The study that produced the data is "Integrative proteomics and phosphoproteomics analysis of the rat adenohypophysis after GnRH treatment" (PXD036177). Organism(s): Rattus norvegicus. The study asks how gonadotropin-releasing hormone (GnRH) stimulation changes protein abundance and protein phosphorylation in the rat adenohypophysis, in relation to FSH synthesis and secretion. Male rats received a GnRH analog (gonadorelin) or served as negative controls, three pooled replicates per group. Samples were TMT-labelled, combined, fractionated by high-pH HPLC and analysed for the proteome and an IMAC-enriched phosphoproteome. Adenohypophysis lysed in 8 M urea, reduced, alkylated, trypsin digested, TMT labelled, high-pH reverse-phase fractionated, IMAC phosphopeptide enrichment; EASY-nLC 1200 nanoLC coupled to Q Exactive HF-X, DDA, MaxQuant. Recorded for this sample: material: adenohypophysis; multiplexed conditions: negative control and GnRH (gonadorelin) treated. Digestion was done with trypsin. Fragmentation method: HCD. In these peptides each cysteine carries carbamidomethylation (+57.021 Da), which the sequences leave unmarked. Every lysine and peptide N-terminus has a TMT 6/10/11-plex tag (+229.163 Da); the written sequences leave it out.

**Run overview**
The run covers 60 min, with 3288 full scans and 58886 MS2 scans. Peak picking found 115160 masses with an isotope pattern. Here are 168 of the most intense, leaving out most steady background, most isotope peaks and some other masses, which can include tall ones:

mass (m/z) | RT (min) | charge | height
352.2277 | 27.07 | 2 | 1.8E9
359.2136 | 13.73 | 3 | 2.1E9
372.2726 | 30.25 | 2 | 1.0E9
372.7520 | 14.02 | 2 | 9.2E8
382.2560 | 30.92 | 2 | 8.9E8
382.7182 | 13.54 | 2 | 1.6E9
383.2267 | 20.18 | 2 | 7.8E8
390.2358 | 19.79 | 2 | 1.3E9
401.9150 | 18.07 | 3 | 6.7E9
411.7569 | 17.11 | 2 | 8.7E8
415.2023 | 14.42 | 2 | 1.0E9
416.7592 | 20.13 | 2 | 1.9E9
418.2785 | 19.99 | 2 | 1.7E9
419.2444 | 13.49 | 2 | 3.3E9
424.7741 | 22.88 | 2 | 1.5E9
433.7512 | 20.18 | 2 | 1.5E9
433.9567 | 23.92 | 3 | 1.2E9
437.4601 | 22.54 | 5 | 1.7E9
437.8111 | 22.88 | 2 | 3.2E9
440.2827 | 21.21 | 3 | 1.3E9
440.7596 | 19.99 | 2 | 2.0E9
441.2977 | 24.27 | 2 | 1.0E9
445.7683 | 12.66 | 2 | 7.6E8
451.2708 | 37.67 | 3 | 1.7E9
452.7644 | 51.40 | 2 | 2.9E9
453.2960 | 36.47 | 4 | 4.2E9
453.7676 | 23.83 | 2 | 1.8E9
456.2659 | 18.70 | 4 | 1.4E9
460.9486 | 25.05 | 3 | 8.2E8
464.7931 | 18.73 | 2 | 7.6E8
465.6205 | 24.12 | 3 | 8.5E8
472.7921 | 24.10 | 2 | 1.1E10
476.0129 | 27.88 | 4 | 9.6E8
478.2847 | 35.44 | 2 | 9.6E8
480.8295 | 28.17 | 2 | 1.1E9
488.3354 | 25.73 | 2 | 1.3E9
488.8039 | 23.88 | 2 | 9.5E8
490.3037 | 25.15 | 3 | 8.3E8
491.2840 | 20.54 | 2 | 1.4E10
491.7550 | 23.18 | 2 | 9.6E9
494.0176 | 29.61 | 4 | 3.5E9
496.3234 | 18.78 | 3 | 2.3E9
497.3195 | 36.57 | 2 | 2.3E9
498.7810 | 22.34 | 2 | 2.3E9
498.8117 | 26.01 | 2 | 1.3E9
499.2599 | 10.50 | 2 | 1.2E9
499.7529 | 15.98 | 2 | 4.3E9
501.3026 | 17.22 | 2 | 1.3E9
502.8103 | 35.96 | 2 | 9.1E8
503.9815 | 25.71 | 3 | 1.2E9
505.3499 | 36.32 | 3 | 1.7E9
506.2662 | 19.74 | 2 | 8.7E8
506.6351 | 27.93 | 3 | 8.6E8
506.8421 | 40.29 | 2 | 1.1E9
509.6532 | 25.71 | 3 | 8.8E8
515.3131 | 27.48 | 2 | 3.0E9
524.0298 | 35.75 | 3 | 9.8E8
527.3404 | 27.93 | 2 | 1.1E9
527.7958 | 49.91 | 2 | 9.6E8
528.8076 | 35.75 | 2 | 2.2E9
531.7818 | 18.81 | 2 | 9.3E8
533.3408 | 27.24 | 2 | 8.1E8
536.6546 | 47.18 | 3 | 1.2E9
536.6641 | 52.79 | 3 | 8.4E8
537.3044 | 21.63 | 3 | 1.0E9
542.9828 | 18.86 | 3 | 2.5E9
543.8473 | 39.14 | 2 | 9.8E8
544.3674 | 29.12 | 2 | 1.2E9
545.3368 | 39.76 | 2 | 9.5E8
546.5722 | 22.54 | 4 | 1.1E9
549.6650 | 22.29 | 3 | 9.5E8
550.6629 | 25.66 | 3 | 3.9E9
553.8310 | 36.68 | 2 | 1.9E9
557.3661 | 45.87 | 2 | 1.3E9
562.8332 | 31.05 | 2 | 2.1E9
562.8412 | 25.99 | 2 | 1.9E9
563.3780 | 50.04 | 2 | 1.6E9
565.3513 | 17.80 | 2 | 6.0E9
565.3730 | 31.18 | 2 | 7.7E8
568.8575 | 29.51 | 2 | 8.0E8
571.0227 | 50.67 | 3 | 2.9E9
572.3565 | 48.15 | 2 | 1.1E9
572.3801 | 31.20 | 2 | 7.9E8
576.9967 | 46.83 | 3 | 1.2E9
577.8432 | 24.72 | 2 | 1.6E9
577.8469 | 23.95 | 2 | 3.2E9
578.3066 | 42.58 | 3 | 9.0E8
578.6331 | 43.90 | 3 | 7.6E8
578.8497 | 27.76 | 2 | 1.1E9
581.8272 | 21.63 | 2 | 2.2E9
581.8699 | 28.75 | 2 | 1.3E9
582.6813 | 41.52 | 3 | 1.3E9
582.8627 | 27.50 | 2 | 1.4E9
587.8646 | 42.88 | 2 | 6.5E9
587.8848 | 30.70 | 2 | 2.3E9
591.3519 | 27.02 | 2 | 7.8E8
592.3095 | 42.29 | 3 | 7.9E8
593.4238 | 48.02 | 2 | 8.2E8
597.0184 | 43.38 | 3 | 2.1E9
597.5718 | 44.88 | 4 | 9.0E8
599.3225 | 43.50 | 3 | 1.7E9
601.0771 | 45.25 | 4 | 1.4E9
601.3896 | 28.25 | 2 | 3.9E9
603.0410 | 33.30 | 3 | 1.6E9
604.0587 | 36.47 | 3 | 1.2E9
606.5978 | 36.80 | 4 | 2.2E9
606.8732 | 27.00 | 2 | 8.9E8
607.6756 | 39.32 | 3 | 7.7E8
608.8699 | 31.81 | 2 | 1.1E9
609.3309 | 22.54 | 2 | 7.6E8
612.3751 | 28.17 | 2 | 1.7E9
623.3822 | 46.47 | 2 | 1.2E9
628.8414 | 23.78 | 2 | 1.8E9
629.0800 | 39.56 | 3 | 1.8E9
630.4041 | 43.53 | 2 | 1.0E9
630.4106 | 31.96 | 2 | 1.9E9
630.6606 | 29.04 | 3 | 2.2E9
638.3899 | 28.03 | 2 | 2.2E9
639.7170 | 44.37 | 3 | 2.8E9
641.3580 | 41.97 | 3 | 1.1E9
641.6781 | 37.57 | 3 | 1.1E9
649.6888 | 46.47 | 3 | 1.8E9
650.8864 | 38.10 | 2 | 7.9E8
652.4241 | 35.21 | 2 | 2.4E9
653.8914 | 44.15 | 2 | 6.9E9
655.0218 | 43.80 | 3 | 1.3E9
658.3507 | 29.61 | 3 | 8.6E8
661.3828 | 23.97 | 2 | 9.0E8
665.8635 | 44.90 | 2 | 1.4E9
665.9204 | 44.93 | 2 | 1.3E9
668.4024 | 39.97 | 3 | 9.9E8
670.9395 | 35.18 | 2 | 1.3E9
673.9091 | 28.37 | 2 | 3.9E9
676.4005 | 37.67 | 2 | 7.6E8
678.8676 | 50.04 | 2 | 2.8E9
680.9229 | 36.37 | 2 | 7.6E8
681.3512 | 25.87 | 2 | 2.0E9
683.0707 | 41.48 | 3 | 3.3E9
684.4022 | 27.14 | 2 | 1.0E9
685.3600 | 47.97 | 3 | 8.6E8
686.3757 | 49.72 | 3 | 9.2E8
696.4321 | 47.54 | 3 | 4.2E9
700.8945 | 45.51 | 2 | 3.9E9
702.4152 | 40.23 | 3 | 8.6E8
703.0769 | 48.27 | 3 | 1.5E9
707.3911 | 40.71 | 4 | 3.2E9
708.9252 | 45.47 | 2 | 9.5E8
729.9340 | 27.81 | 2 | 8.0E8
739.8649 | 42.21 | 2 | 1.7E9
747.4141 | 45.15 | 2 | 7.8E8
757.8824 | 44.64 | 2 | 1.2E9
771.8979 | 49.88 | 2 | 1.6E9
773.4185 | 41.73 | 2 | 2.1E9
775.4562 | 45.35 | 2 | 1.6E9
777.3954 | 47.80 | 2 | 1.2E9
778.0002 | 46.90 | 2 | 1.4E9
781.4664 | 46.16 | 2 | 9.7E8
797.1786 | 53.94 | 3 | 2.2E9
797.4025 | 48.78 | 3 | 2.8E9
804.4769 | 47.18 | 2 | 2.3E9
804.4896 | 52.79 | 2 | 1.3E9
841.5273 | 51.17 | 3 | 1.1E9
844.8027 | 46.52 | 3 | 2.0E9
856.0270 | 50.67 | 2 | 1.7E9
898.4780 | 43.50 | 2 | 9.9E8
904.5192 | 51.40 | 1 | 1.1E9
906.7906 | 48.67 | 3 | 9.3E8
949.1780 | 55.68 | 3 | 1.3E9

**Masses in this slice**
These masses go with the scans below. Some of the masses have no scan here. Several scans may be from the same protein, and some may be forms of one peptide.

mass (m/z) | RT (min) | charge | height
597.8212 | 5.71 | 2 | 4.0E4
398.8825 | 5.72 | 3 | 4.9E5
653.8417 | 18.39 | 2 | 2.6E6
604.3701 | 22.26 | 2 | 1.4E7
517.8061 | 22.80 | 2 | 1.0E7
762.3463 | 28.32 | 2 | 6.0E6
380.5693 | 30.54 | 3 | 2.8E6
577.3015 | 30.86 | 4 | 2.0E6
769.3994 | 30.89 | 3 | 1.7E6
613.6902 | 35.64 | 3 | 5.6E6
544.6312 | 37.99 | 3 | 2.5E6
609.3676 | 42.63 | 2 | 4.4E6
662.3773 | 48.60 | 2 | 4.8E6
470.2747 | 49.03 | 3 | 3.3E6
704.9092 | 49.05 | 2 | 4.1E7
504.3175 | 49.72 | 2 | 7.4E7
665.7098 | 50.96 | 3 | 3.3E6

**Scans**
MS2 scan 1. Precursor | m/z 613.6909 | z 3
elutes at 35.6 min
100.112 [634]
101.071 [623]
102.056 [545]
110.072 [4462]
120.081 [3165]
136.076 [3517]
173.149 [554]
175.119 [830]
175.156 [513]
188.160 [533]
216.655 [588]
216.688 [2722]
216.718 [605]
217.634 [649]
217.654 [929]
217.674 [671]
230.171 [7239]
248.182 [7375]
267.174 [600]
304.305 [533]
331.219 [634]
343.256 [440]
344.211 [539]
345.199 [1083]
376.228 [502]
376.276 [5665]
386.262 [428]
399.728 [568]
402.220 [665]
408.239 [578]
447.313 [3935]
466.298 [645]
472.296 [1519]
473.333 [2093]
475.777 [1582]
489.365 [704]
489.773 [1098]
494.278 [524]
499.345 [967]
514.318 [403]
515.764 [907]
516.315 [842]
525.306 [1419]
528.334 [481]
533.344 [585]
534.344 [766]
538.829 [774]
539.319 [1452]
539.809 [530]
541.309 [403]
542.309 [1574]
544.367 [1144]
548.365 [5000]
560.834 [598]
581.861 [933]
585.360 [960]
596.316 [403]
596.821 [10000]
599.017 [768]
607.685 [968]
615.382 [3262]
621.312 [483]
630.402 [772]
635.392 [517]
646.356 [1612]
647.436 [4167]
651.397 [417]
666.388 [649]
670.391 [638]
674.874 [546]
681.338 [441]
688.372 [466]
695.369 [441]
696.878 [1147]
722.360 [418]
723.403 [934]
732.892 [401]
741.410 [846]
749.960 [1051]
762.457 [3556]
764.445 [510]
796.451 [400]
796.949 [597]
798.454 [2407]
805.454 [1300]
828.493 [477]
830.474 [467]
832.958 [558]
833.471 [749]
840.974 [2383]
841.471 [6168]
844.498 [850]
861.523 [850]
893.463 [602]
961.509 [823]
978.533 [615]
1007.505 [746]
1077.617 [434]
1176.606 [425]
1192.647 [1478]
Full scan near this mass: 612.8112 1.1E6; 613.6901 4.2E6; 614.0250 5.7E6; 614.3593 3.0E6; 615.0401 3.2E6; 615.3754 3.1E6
Plausible peptides: {"FRPGQYVDVTAK": "99%"}
Assignments:
  596.82 b8^2
  230.17 tag ion
  376.28 y1
  548.37 y3
  647.44 y4
  447.31 y2
  762.46 y5
  136.08 immonium Y
  120.08 immonium F
  798.45 b5-NH3
  646.36 b9^2
  1192.65 b8
  696.88 b10^2
  489.77 b6^2
  607.69 parent-H2O^3
  723.40 b11-H2O^2
  861.52 y6
  844.50 y6-NH3
  516.32 b2-NH3
  961.51 b6-NH3
  630.40 b3
  670.39 b4-NH3
  101.07 immonium Q
  978.53 b6
  267.17 b2^2
  533.34 b2
  408.24 b5^2
  399.73 b5-NH3^2
  344.21 b4^2
  688.37 b10-NH3^2
  1077.62 b7

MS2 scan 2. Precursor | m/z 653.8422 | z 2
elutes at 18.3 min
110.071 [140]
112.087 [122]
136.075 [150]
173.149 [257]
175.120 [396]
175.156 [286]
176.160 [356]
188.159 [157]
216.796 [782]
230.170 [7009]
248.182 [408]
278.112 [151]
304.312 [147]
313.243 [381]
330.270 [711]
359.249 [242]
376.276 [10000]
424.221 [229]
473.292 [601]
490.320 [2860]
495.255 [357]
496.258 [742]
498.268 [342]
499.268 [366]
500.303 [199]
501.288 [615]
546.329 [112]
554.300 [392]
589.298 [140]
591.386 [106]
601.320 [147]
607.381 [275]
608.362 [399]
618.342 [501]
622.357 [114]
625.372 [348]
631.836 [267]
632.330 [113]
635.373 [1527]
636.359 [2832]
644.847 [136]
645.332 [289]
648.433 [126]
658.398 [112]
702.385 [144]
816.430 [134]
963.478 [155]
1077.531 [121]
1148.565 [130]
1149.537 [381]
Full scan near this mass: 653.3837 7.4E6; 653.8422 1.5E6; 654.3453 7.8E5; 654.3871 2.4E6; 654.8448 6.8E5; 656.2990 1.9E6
Plausible peptides: {"NMNLNTTNR": "90%"}
Assignments:
  230.17 tag ion
  175.12 y1
  645.33 parent-NH3^2
  963.48 y8
  702.39 b4
  589.30 b3
  816.43 b5
  112.09 immonium R-NH3

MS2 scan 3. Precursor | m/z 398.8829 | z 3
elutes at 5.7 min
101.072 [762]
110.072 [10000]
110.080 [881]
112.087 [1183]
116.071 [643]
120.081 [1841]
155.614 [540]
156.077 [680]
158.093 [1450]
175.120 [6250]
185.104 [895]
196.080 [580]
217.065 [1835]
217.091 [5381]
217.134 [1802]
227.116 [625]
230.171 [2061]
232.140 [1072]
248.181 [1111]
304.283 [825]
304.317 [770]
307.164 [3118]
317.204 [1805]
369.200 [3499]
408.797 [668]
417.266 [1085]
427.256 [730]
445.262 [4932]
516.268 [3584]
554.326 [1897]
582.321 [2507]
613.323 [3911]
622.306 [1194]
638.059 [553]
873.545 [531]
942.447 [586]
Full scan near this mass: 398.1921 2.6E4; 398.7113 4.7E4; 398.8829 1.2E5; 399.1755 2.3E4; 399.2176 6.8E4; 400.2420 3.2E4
Plausible peptides: {"SQHPFHGR": "99%"}
Assignments:
  110.07 immonium H
  175.12 y1
  445.26 b2
  613.32 y5
  516.27 y4
  369.20 y3
  307.16 y5^2
  582.32 b3
  230.17 tag ion
  554.33 a3
  120.08 immonium F
  317.20 b1
  158.09 y1-NH3
  112.09 immonium R-NH3
  417.27 a2
  232.14 y2
  185.10 y3^2
  101.07 immonium Q
  427.26 b2-H2O

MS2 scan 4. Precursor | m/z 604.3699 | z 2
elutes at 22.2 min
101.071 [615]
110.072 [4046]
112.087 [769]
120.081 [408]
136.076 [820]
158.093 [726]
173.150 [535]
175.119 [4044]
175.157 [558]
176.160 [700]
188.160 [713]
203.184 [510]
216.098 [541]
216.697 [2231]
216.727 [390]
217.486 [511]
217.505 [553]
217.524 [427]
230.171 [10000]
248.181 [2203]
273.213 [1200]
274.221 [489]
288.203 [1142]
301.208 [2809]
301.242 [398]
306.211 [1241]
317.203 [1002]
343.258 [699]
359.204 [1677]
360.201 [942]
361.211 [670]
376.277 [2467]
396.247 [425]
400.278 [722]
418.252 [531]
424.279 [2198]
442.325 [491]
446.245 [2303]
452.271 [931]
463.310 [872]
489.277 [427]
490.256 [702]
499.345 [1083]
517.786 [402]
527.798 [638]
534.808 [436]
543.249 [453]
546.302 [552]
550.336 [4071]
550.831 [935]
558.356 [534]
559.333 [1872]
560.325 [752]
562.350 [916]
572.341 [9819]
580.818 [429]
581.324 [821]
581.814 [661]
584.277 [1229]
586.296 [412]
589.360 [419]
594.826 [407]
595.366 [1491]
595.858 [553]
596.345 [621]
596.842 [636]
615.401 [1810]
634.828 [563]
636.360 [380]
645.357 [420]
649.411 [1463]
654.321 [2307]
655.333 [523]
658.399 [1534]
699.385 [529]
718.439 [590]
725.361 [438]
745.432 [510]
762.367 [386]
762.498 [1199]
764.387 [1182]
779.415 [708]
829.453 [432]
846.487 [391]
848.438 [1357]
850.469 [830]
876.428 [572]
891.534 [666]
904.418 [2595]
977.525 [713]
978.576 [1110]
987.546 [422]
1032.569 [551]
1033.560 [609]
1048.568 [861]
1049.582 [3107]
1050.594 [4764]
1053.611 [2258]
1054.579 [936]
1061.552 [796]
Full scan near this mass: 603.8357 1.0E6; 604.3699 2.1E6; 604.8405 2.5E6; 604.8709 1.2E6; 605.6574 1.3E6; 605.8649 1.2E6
Plausible peptides: {"SEIVSSK": "99%"}
Assignments:
  230.17 tag ion
  550.34 y3
  376.28 y1
  446.25 b2
  559.33 b3
  658.40 b4
  595.37 parent-H2O^2
  649.41 y4
  762.50 y5
  317.20 b1
  463.31 y2
  891.53 y6
  595.86 parent-NH3^2
  418.25 a2
  745.43 b5

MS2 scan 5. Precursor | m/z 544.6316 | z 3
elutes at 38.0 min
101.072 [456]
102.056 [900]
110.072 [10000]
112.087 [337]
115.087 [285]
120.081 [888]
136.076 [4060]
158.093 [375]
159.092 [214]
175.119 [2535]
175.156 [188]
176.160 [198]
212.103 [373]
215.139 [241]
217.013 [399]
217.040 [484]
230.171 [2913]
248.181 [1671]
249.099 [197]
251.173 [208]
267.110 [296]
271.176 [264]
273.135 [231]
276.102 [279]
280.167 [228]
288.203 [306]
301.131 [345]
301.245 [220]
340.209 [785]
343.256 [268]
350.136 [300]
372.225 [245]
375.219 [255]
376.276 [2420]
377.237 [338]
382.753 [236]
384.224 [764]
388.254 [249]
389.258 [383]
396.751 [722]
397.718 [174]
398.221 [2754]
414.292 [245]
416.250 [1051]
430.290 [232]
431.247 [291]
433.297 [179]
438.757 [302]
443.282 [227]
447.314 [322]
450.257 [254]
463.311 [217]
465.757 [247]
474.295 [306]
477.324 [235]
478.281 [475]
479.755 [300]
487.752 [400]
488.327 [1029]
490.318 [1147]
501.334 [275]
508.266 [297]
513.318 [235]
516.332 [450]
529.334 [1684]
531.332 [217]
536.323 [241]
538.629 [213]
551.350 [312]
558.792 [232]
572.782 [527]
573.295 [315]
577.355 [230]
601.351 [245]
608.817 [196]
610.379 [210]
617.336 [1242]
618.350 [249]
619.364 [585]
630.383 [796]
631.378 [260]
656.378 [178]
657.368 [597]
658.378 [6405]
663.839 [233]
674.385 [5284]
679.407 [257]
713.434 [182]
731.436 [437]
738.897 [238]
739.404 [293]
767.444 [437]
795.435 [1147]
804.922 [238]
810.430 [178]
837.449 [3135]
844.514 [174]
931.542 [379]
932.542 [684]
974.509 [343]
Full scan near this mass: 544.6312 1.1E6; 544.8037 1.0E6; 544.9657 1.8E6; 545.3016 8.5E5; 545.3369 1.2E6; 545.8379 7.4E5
Plausible peptides: {"WIEHYGEVTIR": "99%"}
Assignments:
  110.07 immonium H
  658.38 b3
  674.39 y6
  136.08 immonium Y
  837.45 y7
  230.17 tag ion
  398.22 b4^2
  175.12 y1
  529.33 b2
  795.44 b4
  416.25 b1
  488.33 y4
  102.06 immonium E
  630.38 a3
  657.37 y6-NH3
  572.78 b7^2
  767.44 a4
  487.75 y8^2
  389.26 y3
  158.09 y1-NH3
  301.13 internal HY
  974.51 y8
  112.09 immonium R-NH3
  288.20 y2
  350.14 internal YGE
  479.76 b5^2
  508.27 b6^2
  267.11 internal EH
  501.33 a2
  271.18 y2-NH3
  388.25 a1
  372.23 y3-NH3
  215.14 internal TI
  663.84 b9-H2O^2
  273.14 internal HY-CO
  159.09 immonium W
  538.63 parent-H2O^3
  249.10 internal EH-H2O
  608.82 y10^2
  656.38 y6-H2O

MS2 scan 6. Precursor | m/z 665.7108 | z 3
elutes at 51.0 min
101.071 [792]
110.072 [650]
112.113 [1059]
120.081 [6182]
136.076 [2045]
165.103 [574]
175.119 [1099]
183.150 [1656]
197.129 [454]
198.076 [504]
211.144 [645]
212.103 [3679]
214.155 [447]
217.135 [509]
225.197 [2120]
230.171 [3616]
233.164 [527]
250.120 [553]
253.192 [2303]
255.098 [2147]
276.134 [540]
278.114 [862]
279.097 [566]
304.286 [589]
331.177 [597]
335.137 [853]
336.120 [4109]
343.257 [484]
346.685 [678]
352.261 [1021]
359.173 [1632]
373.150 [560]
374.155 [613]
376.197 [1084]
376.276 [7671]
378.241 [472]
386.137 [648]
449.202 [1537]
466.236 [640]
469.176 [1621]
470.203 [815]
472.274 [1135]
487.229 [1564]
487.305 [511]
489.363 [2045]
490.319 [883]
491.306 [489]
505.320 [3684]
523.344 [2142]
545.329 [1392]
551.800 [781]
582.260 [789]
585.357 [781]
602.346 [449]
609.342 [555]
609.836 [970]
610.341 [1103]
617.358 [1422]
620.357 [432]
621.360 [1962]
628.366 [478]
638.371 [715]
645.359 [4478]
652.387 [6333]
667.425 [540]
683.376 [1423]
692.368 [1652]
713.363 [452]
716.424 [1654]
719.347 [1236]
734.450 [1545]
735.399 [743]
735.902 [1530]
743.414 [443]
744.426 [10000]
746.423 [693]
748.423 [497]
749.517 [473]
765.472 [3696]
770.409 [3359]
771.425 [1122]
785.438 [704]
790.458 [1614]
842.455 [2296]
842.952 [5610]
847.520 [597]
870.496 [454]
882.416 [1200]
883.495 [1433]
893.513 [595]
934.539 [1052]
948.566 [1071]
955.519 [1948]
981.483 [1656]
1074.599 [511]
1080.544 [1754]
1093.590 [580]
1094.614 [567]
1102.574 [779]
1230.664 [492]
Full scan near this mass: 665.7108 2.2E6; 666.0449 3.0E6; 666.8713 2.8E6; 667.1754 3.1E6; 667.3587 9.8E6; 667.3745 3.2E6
Plausible peptides: {"PGGGFVPNFQLFEK": "99%"}
Assignments:
  744.43 b6
  376.28 y1
  652.39 y3
  120.08 immonium F
  645.36 b5
  765.47 y4
  505.32 y2
  230.17 tag ion
  955.52 b8
  359.17 internal PNF
  487.23 internal PNFQ
  617.36 a5
  101.07 immonium Q
  487.31 y2-H2O

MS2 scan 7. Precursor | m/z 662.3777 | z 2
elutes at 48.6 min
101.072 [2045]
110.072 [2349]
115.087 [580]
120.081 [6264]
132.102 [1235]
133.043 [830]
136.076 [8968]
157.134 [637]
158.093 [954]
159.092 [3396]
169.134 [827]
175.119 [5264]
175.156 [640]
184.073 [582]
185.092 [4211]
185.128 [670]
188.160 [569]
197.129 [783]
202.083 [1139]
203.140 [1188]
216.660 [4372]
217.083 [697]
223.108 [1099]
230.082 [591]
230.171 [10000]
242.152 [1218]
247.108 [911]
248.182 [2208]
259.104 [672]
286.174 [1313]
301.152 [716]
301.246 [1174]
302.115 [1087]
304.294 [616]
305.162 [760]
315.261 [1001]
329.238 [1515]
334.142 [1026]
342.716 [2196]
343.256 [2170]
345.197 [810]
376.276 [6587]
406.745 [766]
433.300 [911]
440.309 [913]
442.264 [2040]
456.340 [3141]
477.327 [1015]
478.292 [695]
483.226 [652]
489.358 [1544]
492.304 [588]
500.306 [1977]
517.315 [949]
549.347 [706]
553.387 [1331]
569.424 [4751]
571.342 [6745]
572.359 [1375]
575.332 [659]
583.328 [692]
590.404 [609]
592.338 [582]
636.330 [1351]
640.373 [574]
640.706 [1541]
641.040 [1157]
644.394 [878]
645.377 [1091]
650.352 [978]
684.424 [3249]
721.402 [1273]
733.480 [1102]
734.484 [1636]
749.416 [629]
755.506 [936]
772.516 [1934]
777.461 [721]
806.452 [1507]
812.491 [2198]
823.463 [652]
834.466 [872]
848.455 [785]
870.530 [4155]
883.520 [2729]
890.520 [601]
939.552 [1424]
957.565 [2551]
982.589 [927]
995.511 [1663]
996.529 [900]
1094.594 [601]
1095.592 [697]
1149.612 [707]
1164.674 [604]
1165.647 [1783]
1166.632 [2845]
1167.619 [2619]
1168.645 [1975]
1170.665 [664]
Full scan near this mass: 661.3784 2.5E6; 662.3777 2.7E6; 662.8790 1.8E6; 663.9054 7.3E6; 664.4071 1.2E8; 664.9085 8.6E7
Plausible peptides: {"VFCIGPVFR": "90%"}
Assignments:
  230.17 tag ion
  120.08 immonium F
  175.12 y1
  995.51 y8
  329.24 b1
  806.45 b5
  636.33 b3
  301.25 a1
  158.09 y1-NH3
  133.04 immonium C(cam)
  848.46 y7
  305.16 y2-NH3
  1149.61 b8
  575.33 y5
  749.42 b4

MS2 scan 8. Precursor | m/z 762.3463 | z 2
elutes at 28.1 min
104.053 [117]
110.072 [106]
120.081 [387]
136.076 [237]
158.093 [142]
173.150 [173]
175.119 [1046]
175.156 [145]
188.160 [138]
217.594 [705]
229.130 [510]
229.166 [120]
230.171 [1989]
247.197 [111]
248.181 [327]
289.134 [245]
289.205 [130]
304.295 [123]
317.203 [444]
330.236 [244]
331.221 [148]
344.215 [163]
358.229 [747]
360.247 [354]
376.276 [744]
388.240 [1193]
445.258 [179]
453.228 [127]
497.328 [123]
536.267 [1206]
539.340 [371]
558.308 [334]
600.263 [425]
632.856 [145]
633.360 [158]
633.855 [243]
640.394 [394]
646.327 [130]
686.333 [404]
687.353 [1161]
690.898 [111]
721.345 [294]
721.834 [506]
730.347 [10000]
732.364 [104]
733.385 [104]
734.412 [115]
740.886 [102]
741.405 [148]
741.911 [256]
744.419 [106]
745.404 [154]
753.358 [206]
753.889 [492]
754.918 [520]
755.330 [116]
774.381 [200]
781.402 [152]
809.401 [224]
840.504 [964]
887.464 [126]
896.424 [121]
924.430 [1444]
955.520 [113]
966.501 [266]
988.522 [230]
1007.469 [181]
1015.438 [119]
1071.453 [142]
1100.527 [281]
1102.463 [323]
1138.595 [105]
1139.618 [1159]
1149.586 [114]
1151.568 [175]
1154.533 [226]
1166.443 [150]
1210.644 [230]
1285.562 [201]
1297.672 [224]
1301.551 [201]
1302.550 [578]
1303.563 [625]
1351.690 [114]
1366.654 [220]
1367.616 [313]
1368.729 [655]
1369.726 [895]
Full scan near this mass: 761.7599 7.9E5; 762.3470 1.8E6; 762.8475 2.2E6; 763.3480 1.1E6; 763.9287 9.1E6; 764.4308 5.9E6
Plausible peptides: {"QSNSYDM(ox)FMR": "90%"}
Assignments:
  730.35 parent-CH4SO^2
  230.17 tag ion
  924.43 b6
  536.27 y4-CH4SO
  175.12 y1
  358.23 b1
  600.26 y4
  120.08 immonium F
  1102.46 y9-CH4SO
  289.13 y2-NH3
  330.24 a1
  136.08 immonium Y
  1154.53 b8-CH4SO
  809.40 b5
  1007.47 b7-CH4SO
  445.26 b2
  781.40 a5
  1166.44 y9
  1071.45 b7
  158.09 y1-NH3
  646.33 b4
  453.23 y3
  104.05 immonium M

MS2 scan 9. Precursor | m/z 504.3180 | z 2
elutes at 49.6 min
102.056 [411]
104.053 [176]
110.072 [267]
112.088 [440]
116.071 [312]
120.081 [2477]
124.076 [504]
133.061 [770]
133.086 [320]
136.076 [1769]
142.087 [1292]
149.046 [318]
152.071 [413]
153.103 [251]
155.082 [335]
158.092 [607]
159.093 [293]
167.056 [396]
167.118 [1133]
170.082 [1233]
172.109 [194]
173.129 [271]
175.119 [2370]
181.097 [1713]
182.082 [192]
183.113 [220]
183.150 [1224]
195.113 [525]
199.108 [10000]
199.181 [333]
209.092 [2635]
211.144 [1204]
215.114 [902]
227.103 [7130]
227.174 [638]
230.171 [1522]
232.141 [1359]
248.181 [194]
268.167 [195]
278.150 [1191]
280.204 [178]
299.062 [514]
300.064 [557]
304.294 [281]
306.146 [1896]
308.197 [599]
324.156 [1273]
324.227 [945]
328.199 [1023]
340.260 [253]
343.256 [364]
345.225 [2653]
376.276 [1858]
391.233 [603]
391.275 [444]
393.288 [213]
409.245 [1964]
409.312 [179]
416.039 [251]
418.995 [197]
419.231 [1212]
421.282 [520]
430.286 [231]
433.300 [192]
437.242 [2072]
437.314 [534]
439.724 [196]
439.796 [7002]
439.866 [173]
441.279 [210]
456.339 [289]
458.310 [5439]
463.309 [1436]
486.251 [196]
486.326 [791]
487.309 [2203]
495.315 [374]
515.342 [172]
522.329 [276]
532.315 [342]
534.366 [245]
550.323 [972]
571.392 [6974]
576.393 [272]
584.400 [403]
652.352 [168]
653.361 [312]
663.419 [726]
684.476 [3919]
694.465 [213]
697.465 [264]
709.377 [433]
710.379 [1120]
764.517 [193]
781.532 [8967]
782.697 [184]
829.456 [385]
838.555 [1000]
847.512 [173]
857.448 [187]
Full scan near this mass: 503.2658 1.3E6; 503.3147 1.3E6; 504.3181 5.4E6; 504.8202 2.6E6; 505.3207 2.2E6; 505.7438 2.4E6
Plausible peptides: not identified

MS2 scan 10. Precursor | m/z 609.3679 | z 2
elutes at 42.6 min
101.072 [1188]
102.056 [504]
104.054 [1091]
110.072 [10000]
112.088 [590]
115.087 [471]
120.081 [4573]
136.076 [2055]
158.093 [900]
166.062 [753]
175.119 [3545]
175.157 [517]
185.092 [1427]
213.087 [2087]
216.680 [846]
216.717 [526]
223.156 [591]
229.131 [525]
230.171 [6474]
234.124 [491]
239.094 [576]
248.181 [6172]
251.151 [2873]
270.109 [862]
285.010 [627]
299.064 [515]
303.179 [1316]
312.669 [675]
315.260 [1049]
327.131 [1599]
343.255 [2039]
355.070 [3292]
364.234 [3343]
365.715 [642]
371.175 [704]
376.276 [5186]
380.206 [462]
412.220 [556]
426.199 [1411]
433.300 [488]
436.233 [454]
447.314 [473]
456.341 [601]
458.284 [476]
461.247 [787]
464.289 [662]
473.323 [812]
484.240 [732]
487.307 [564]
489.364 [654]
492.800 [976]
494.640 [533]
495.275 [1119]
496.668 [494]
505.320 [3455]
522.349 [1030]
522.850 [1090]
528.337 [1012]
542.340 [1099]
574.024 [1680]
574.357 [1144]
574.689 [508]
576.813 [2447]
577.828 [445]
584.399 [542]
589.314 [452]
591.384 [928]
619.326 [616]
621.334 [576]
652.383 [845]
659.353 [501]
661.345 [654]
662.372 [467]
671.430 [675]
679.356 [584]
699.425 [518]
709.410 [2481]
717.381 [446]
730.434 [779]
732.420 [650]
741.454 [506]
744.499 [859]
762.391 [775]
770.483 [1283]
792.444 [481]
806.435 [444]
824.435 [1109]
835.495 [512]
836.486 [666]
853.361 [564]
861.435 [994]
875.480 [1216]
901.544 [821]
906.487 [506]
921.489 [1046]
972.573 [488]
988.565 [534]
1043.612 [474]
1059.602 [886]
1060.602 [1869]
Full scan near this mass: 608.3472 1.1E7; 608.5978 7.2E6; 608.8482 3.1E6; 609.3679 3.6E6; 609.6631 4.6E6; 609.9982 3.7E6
Plausible peptides: {"LIQSVMAAR": "90%"}
Assignments:
  230.17 tag ion
  175.12 y1
  343.26 b1
  875.48 y8
  101.07 immonium Q
  104.05 immonium M
  315.26 a1
  158.09 y1-NH3
  901.54 b6
  762.39 y7
  671.43 b4
  456.34 b2
  112.09 immonium R-NH3
  584.40 b3
  229.13 y2-NH3
  972.57 b7
  1043.61 b8

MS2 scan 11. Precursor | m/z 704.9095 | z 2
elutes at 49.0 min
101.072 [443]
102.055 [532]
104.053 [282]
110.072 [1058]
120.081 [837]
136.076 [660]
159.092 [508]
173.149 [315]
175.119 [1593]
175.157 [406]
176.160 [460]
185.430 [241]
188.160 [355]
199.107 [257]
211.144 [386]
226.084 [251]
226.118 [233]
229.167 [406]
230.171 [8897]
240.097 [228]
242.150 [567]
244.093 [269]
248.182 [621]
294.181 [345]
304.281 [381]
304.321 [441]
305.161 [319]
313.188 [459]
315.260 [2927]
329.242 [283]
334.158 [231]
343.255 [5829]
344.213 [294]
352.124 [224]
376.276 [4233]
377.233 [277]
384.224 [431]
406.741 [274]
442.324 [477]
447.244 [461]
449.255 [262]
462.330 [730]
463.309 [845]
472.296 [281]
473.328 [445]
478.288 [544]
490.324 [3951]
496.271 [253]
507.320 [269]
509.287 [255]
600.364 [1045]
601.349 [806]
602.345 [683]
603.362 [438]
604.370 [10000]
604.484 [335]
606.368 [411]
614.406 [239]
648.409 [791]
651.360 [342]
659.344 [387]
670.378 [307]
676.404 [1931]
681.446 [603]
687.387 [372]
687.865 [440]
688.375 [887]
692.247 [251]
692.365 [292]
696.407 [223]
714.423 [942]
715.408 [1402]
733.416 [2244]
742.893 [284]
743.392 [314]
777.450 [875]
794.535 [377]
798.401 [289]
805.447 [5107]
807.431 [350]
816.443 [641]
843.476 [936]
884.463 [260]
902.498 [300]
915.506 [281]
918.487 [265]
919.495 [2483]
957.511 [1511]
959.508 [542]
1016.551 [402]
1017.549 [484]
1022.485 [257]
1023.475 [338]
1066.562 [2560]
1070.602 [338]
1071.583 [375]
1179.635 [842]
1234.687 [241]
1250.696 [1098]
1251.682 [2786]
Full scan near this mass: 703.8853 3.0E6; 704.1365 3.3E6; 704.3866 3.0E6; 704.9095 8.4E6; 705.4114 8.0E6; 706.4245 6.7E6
Plausible peptides: {"LFWEPMK": "99%"}
Assignments:
  604.37 y3
  230.17 tag ion
  343.26 b1
  805.45 b4
  376.28 y1
  490.32 b2
  315.26 a1
  1066.56 y6
  919.50 y5
  733.42 y4
  676.40 b3
  715.41 y4-H2O
  777.45 a4
  120.08 immonium F
  648.41 a3
  462.33 a2
  102.06 immonium E
  159.09 immonium W
  902.50 b5
  104.05 immonium M
  507.32 y2
  334.16 internal FW
Probable co-eluting peptide: IEELENLLQQGGSGVTVTDHSK, charge 4, m/z 703.89; its peaks: y2 463.31, b2 472.30, y3 600.36, b4 714.42, y5 816.44, y6 915.51, b6 957.51, b7 1070.60

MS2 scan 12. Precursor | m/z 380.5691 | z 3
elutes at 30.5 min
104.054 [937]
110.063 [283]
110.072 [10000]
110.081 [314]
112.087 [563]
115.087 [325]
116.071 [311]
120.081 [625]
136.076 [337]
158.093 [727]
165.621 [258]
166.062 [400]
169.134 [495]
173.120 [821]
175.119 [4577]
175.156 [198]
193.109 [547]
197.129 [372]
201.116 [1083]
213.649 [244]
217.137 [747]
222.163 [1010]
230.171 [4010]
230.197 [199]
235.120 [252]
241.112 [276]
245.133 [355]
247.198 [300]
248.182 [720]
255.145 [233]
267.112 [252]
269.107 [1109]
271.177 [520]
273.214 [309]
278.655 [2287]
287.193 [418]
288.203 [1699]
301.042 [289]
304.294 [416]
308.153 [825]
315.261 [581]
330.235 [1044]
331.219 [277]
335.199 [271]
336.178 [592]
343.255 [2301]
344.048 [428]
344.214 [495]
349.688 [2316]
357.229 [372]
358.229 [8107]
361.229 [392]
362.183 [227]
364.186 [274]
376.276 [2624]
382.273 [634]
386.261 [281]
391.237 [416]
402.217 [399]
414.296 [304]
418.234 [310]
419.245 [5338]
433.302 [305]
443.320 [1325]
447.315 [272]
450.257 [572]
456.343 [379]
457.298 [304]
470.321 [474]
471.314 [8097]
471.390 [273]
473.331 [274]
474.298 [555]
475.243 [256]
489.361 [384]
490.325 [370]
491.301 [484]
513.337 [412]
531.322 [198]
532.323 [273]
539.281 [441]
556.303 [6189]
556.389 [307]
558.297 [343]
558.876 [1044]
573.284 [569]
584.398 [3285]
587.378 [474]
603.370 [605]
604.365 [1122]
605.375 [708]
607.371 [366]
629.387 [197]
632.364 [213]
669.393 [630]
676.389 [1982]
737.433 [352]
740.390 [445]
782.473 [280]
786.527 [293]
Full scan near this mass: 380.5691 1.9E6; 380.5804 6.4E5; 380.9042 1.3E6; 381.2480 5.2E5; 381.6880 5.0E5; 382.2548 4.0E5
Plausible peptides: {"QIIHMLR": "99%"}
Assignments:
  110.07 immonium H
  358.23 b1
  471.31 b2
  556.30 y4
  419.25 y3
  175.12 y1
  230.17 tag ion
  584.40 b3
  278.66 y4^2
  288.20 y2
  443.32 a2
  269.11 internal HM
  330.24 a1
  104.05 immonium M
  217.14 internal ML-CO
  158.09 y1-NH3
  669.39 y5
  112.09 immonium R-NH3
  271.18 y2-NH3
  539.28 y4-NH3
  402.22 y3-NH3
  361.23 b4^2
  245.13 internal ML
  782.47 y6
  241.11 internal HM-CO
  335.20 y5^2

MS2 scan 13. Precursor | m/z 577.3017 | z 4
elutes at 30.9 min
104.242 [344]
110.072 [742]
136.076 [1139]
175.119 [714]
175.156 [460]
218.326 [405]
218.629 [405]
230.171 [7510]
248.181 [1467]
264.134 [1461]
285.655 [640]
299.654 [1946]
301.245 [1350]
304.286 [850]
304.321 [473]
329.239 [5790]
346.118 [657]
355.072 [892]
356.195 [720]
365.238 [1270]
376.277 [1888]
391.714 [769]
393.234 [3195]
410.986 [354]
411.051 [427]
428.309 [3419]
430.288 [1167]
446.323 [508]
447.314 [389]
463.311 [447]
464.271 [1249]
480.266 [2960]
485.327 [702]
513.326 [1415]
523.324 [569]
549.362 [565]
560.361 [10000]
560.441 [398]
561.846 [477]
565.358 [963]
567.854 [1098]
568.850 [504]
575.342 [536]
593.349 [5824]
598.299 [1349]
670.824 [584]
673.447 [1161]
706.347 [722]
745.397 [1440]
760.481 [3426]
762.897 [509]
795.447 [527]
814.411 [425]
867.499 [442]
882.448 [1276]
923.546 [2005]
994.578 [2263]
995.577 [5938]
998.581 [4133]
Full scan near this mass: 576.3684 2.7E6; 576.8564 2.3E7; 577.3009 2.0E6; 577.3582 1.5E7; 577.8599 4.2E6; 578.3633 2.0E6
Plausible peptides: {"HCALALANCALHGGQTVQR": "90%"}
Assignments:
  230.17 tag ion
  299.65 b3^2
  264.13 b2^2
  745.40 y7
  598.30 b3
  391.71 b5^2
  110.07 immonium H
  706.35 y13^2
  356.20 b4^2
  175.12 y1
  670.82 y12^2
  762.90 y14^2

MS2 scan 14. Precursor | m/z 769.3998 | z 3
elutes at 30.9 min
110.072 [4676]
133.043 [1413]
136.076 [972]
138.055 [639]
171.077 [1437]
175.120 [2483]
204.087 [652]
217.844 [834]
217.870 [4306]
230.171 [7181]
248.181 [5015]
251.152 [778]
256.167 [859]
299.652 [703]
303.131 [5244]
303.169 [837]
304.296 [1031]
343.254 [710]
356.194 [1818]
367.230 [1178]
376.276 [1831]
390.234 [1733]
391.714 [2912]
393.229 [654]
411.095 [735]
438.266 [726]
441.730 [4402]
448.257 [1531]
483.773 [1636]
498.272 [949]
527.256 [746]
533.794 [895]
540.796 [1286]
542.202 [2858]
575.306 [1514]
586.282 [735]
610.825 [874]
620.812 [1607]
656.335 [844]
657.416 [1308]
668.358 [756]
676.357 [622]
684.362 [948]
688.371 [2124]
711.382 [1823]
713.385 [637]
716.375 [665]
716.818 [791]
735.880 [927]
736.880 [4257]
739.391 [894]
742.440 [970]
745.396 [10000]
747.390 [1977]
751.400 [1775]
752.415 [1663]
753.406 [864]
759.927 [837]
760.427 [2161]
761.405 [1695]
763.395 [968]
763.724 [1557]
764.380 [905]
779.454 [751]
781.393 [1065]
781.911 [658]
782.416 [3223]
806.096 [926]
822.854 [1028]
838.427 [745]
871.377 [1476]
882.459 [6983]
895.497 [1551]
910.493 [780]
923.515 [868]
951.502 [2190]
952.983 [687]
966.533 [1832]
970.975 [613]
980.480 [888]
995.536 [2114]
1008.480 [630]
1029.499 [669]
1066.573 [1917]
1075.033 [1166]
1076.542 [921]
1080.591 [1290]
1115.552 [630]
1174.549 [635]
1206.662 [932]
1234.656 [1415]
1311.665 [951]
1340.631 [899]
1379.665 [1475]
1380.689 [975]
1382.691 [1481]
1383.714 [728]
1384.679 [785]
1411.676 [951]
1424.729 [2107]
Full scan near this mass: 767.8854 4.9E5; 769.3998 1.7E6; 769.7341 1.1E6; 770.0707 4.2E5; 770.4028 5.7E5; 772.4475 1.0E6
The same neutral mass as scan 13, at another charge and at about the same time. The peaks in common include scan 13's b3^2, b4^2, b5^2, y1 and y7.
Plausible peptides: {"HCALALANCALHGGQTVQR": "99%"}
Assignments:
  745.40 y7
  230.17 tag ion
  882.46 y8
  110.07 immonium H
  441.73 y8^2
  782.42 b5
  391.71 b5^2
  175.12 y1
  688.37 y6
  995.54 y9
  1424.73 b11
  1066.57 y10
  966.53 b7
  711.38 b4
  356.19 b4^2
  483.77 b7^2
  620.81 b9^2
  763.72 parent-NH3^3
  895.50 b6
  448.26 b6^2
  133.04 immonium C(cam)
  1080.59 b8
  540.80 b8^2
  367.23 b1
  781.39 b12^2
  763.40 parent-H2O^3
  1311.67 b10
  1411.68 y13
  498.27 y9^2
  1340.63 y12
  533.79 y10^2
  256.17 internal ALA
  656.34 b10^2
  251.15 internal LH
  527.26 b2
  838.43 b14^2
  299.65 b3^2
  952.98 b16^2

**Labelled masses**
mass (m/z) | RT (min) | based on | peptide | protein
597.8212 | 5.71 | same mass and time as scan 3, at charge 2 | SQHPFHGR | Usp30
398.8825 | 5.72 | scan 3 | SQHPFHGR | Usp30
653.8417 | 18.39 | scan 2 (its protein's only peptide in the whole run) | NMNLNTTNR | Trhr (rests on one peptide)
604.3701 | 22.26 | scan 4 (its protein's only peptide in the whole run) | SEIVSSK | Tmem43 (rests on one peptide)
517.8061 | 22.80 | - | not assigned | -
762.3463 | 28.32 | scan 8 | QSNSYDM(ox)FMR | Dars1
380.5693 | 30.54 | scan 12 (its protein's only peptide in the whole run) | QIIHMLR | Ankrd54 (rests on one peptide)
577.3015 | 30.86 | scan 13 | HCALALANCALHGGQTVQR | Sarm1
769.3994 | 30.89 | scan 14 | HCALALANCALHGGQTVQR | Sarm1
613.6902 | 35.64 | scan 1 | FRPGQYVDVTAK | Mrpl3
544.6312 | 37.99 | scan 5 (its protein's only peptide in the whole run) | WIEHYGEVTIR | Osbpl6 (rests on one peptide)
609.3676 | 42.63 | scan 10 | LIQSVMAAR | Sarm1
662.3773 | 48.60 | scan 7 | VFCIGPVFR | Dars1
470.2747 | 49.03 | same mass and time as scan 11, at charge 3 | LFWEPMK | Gpx3
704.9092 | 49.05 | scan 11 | LFWEPMK | Gpx3
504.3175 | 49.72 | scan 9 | not assigned | -
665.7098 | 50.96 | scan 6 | PGGGFVPNFQLFEK | Gpx3 (or a close relative)

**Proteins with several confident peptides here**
- Scans 6 and 11: 2 peptides of Glutathione peroxidase 3 (Gpx3, P23764). These scans cover residues 124-137 and 169-175 of its 226 residues. 1 of the peptides could also come from a close relative.
- Scans 7 and 8: 2 peptides of Aspartate--tRNA ligase, cytoplasmic (Dars1, P15178). These scans cover residues 265-273 and 412-421 of its 501 residues.
- Scans 10, 13 and 14: 2 peptides of NAD(+) hydrolase SARM1 (Sarm1, D3ZUM2). These scans cover residues 225-243 and 607-615 of its 724 residues.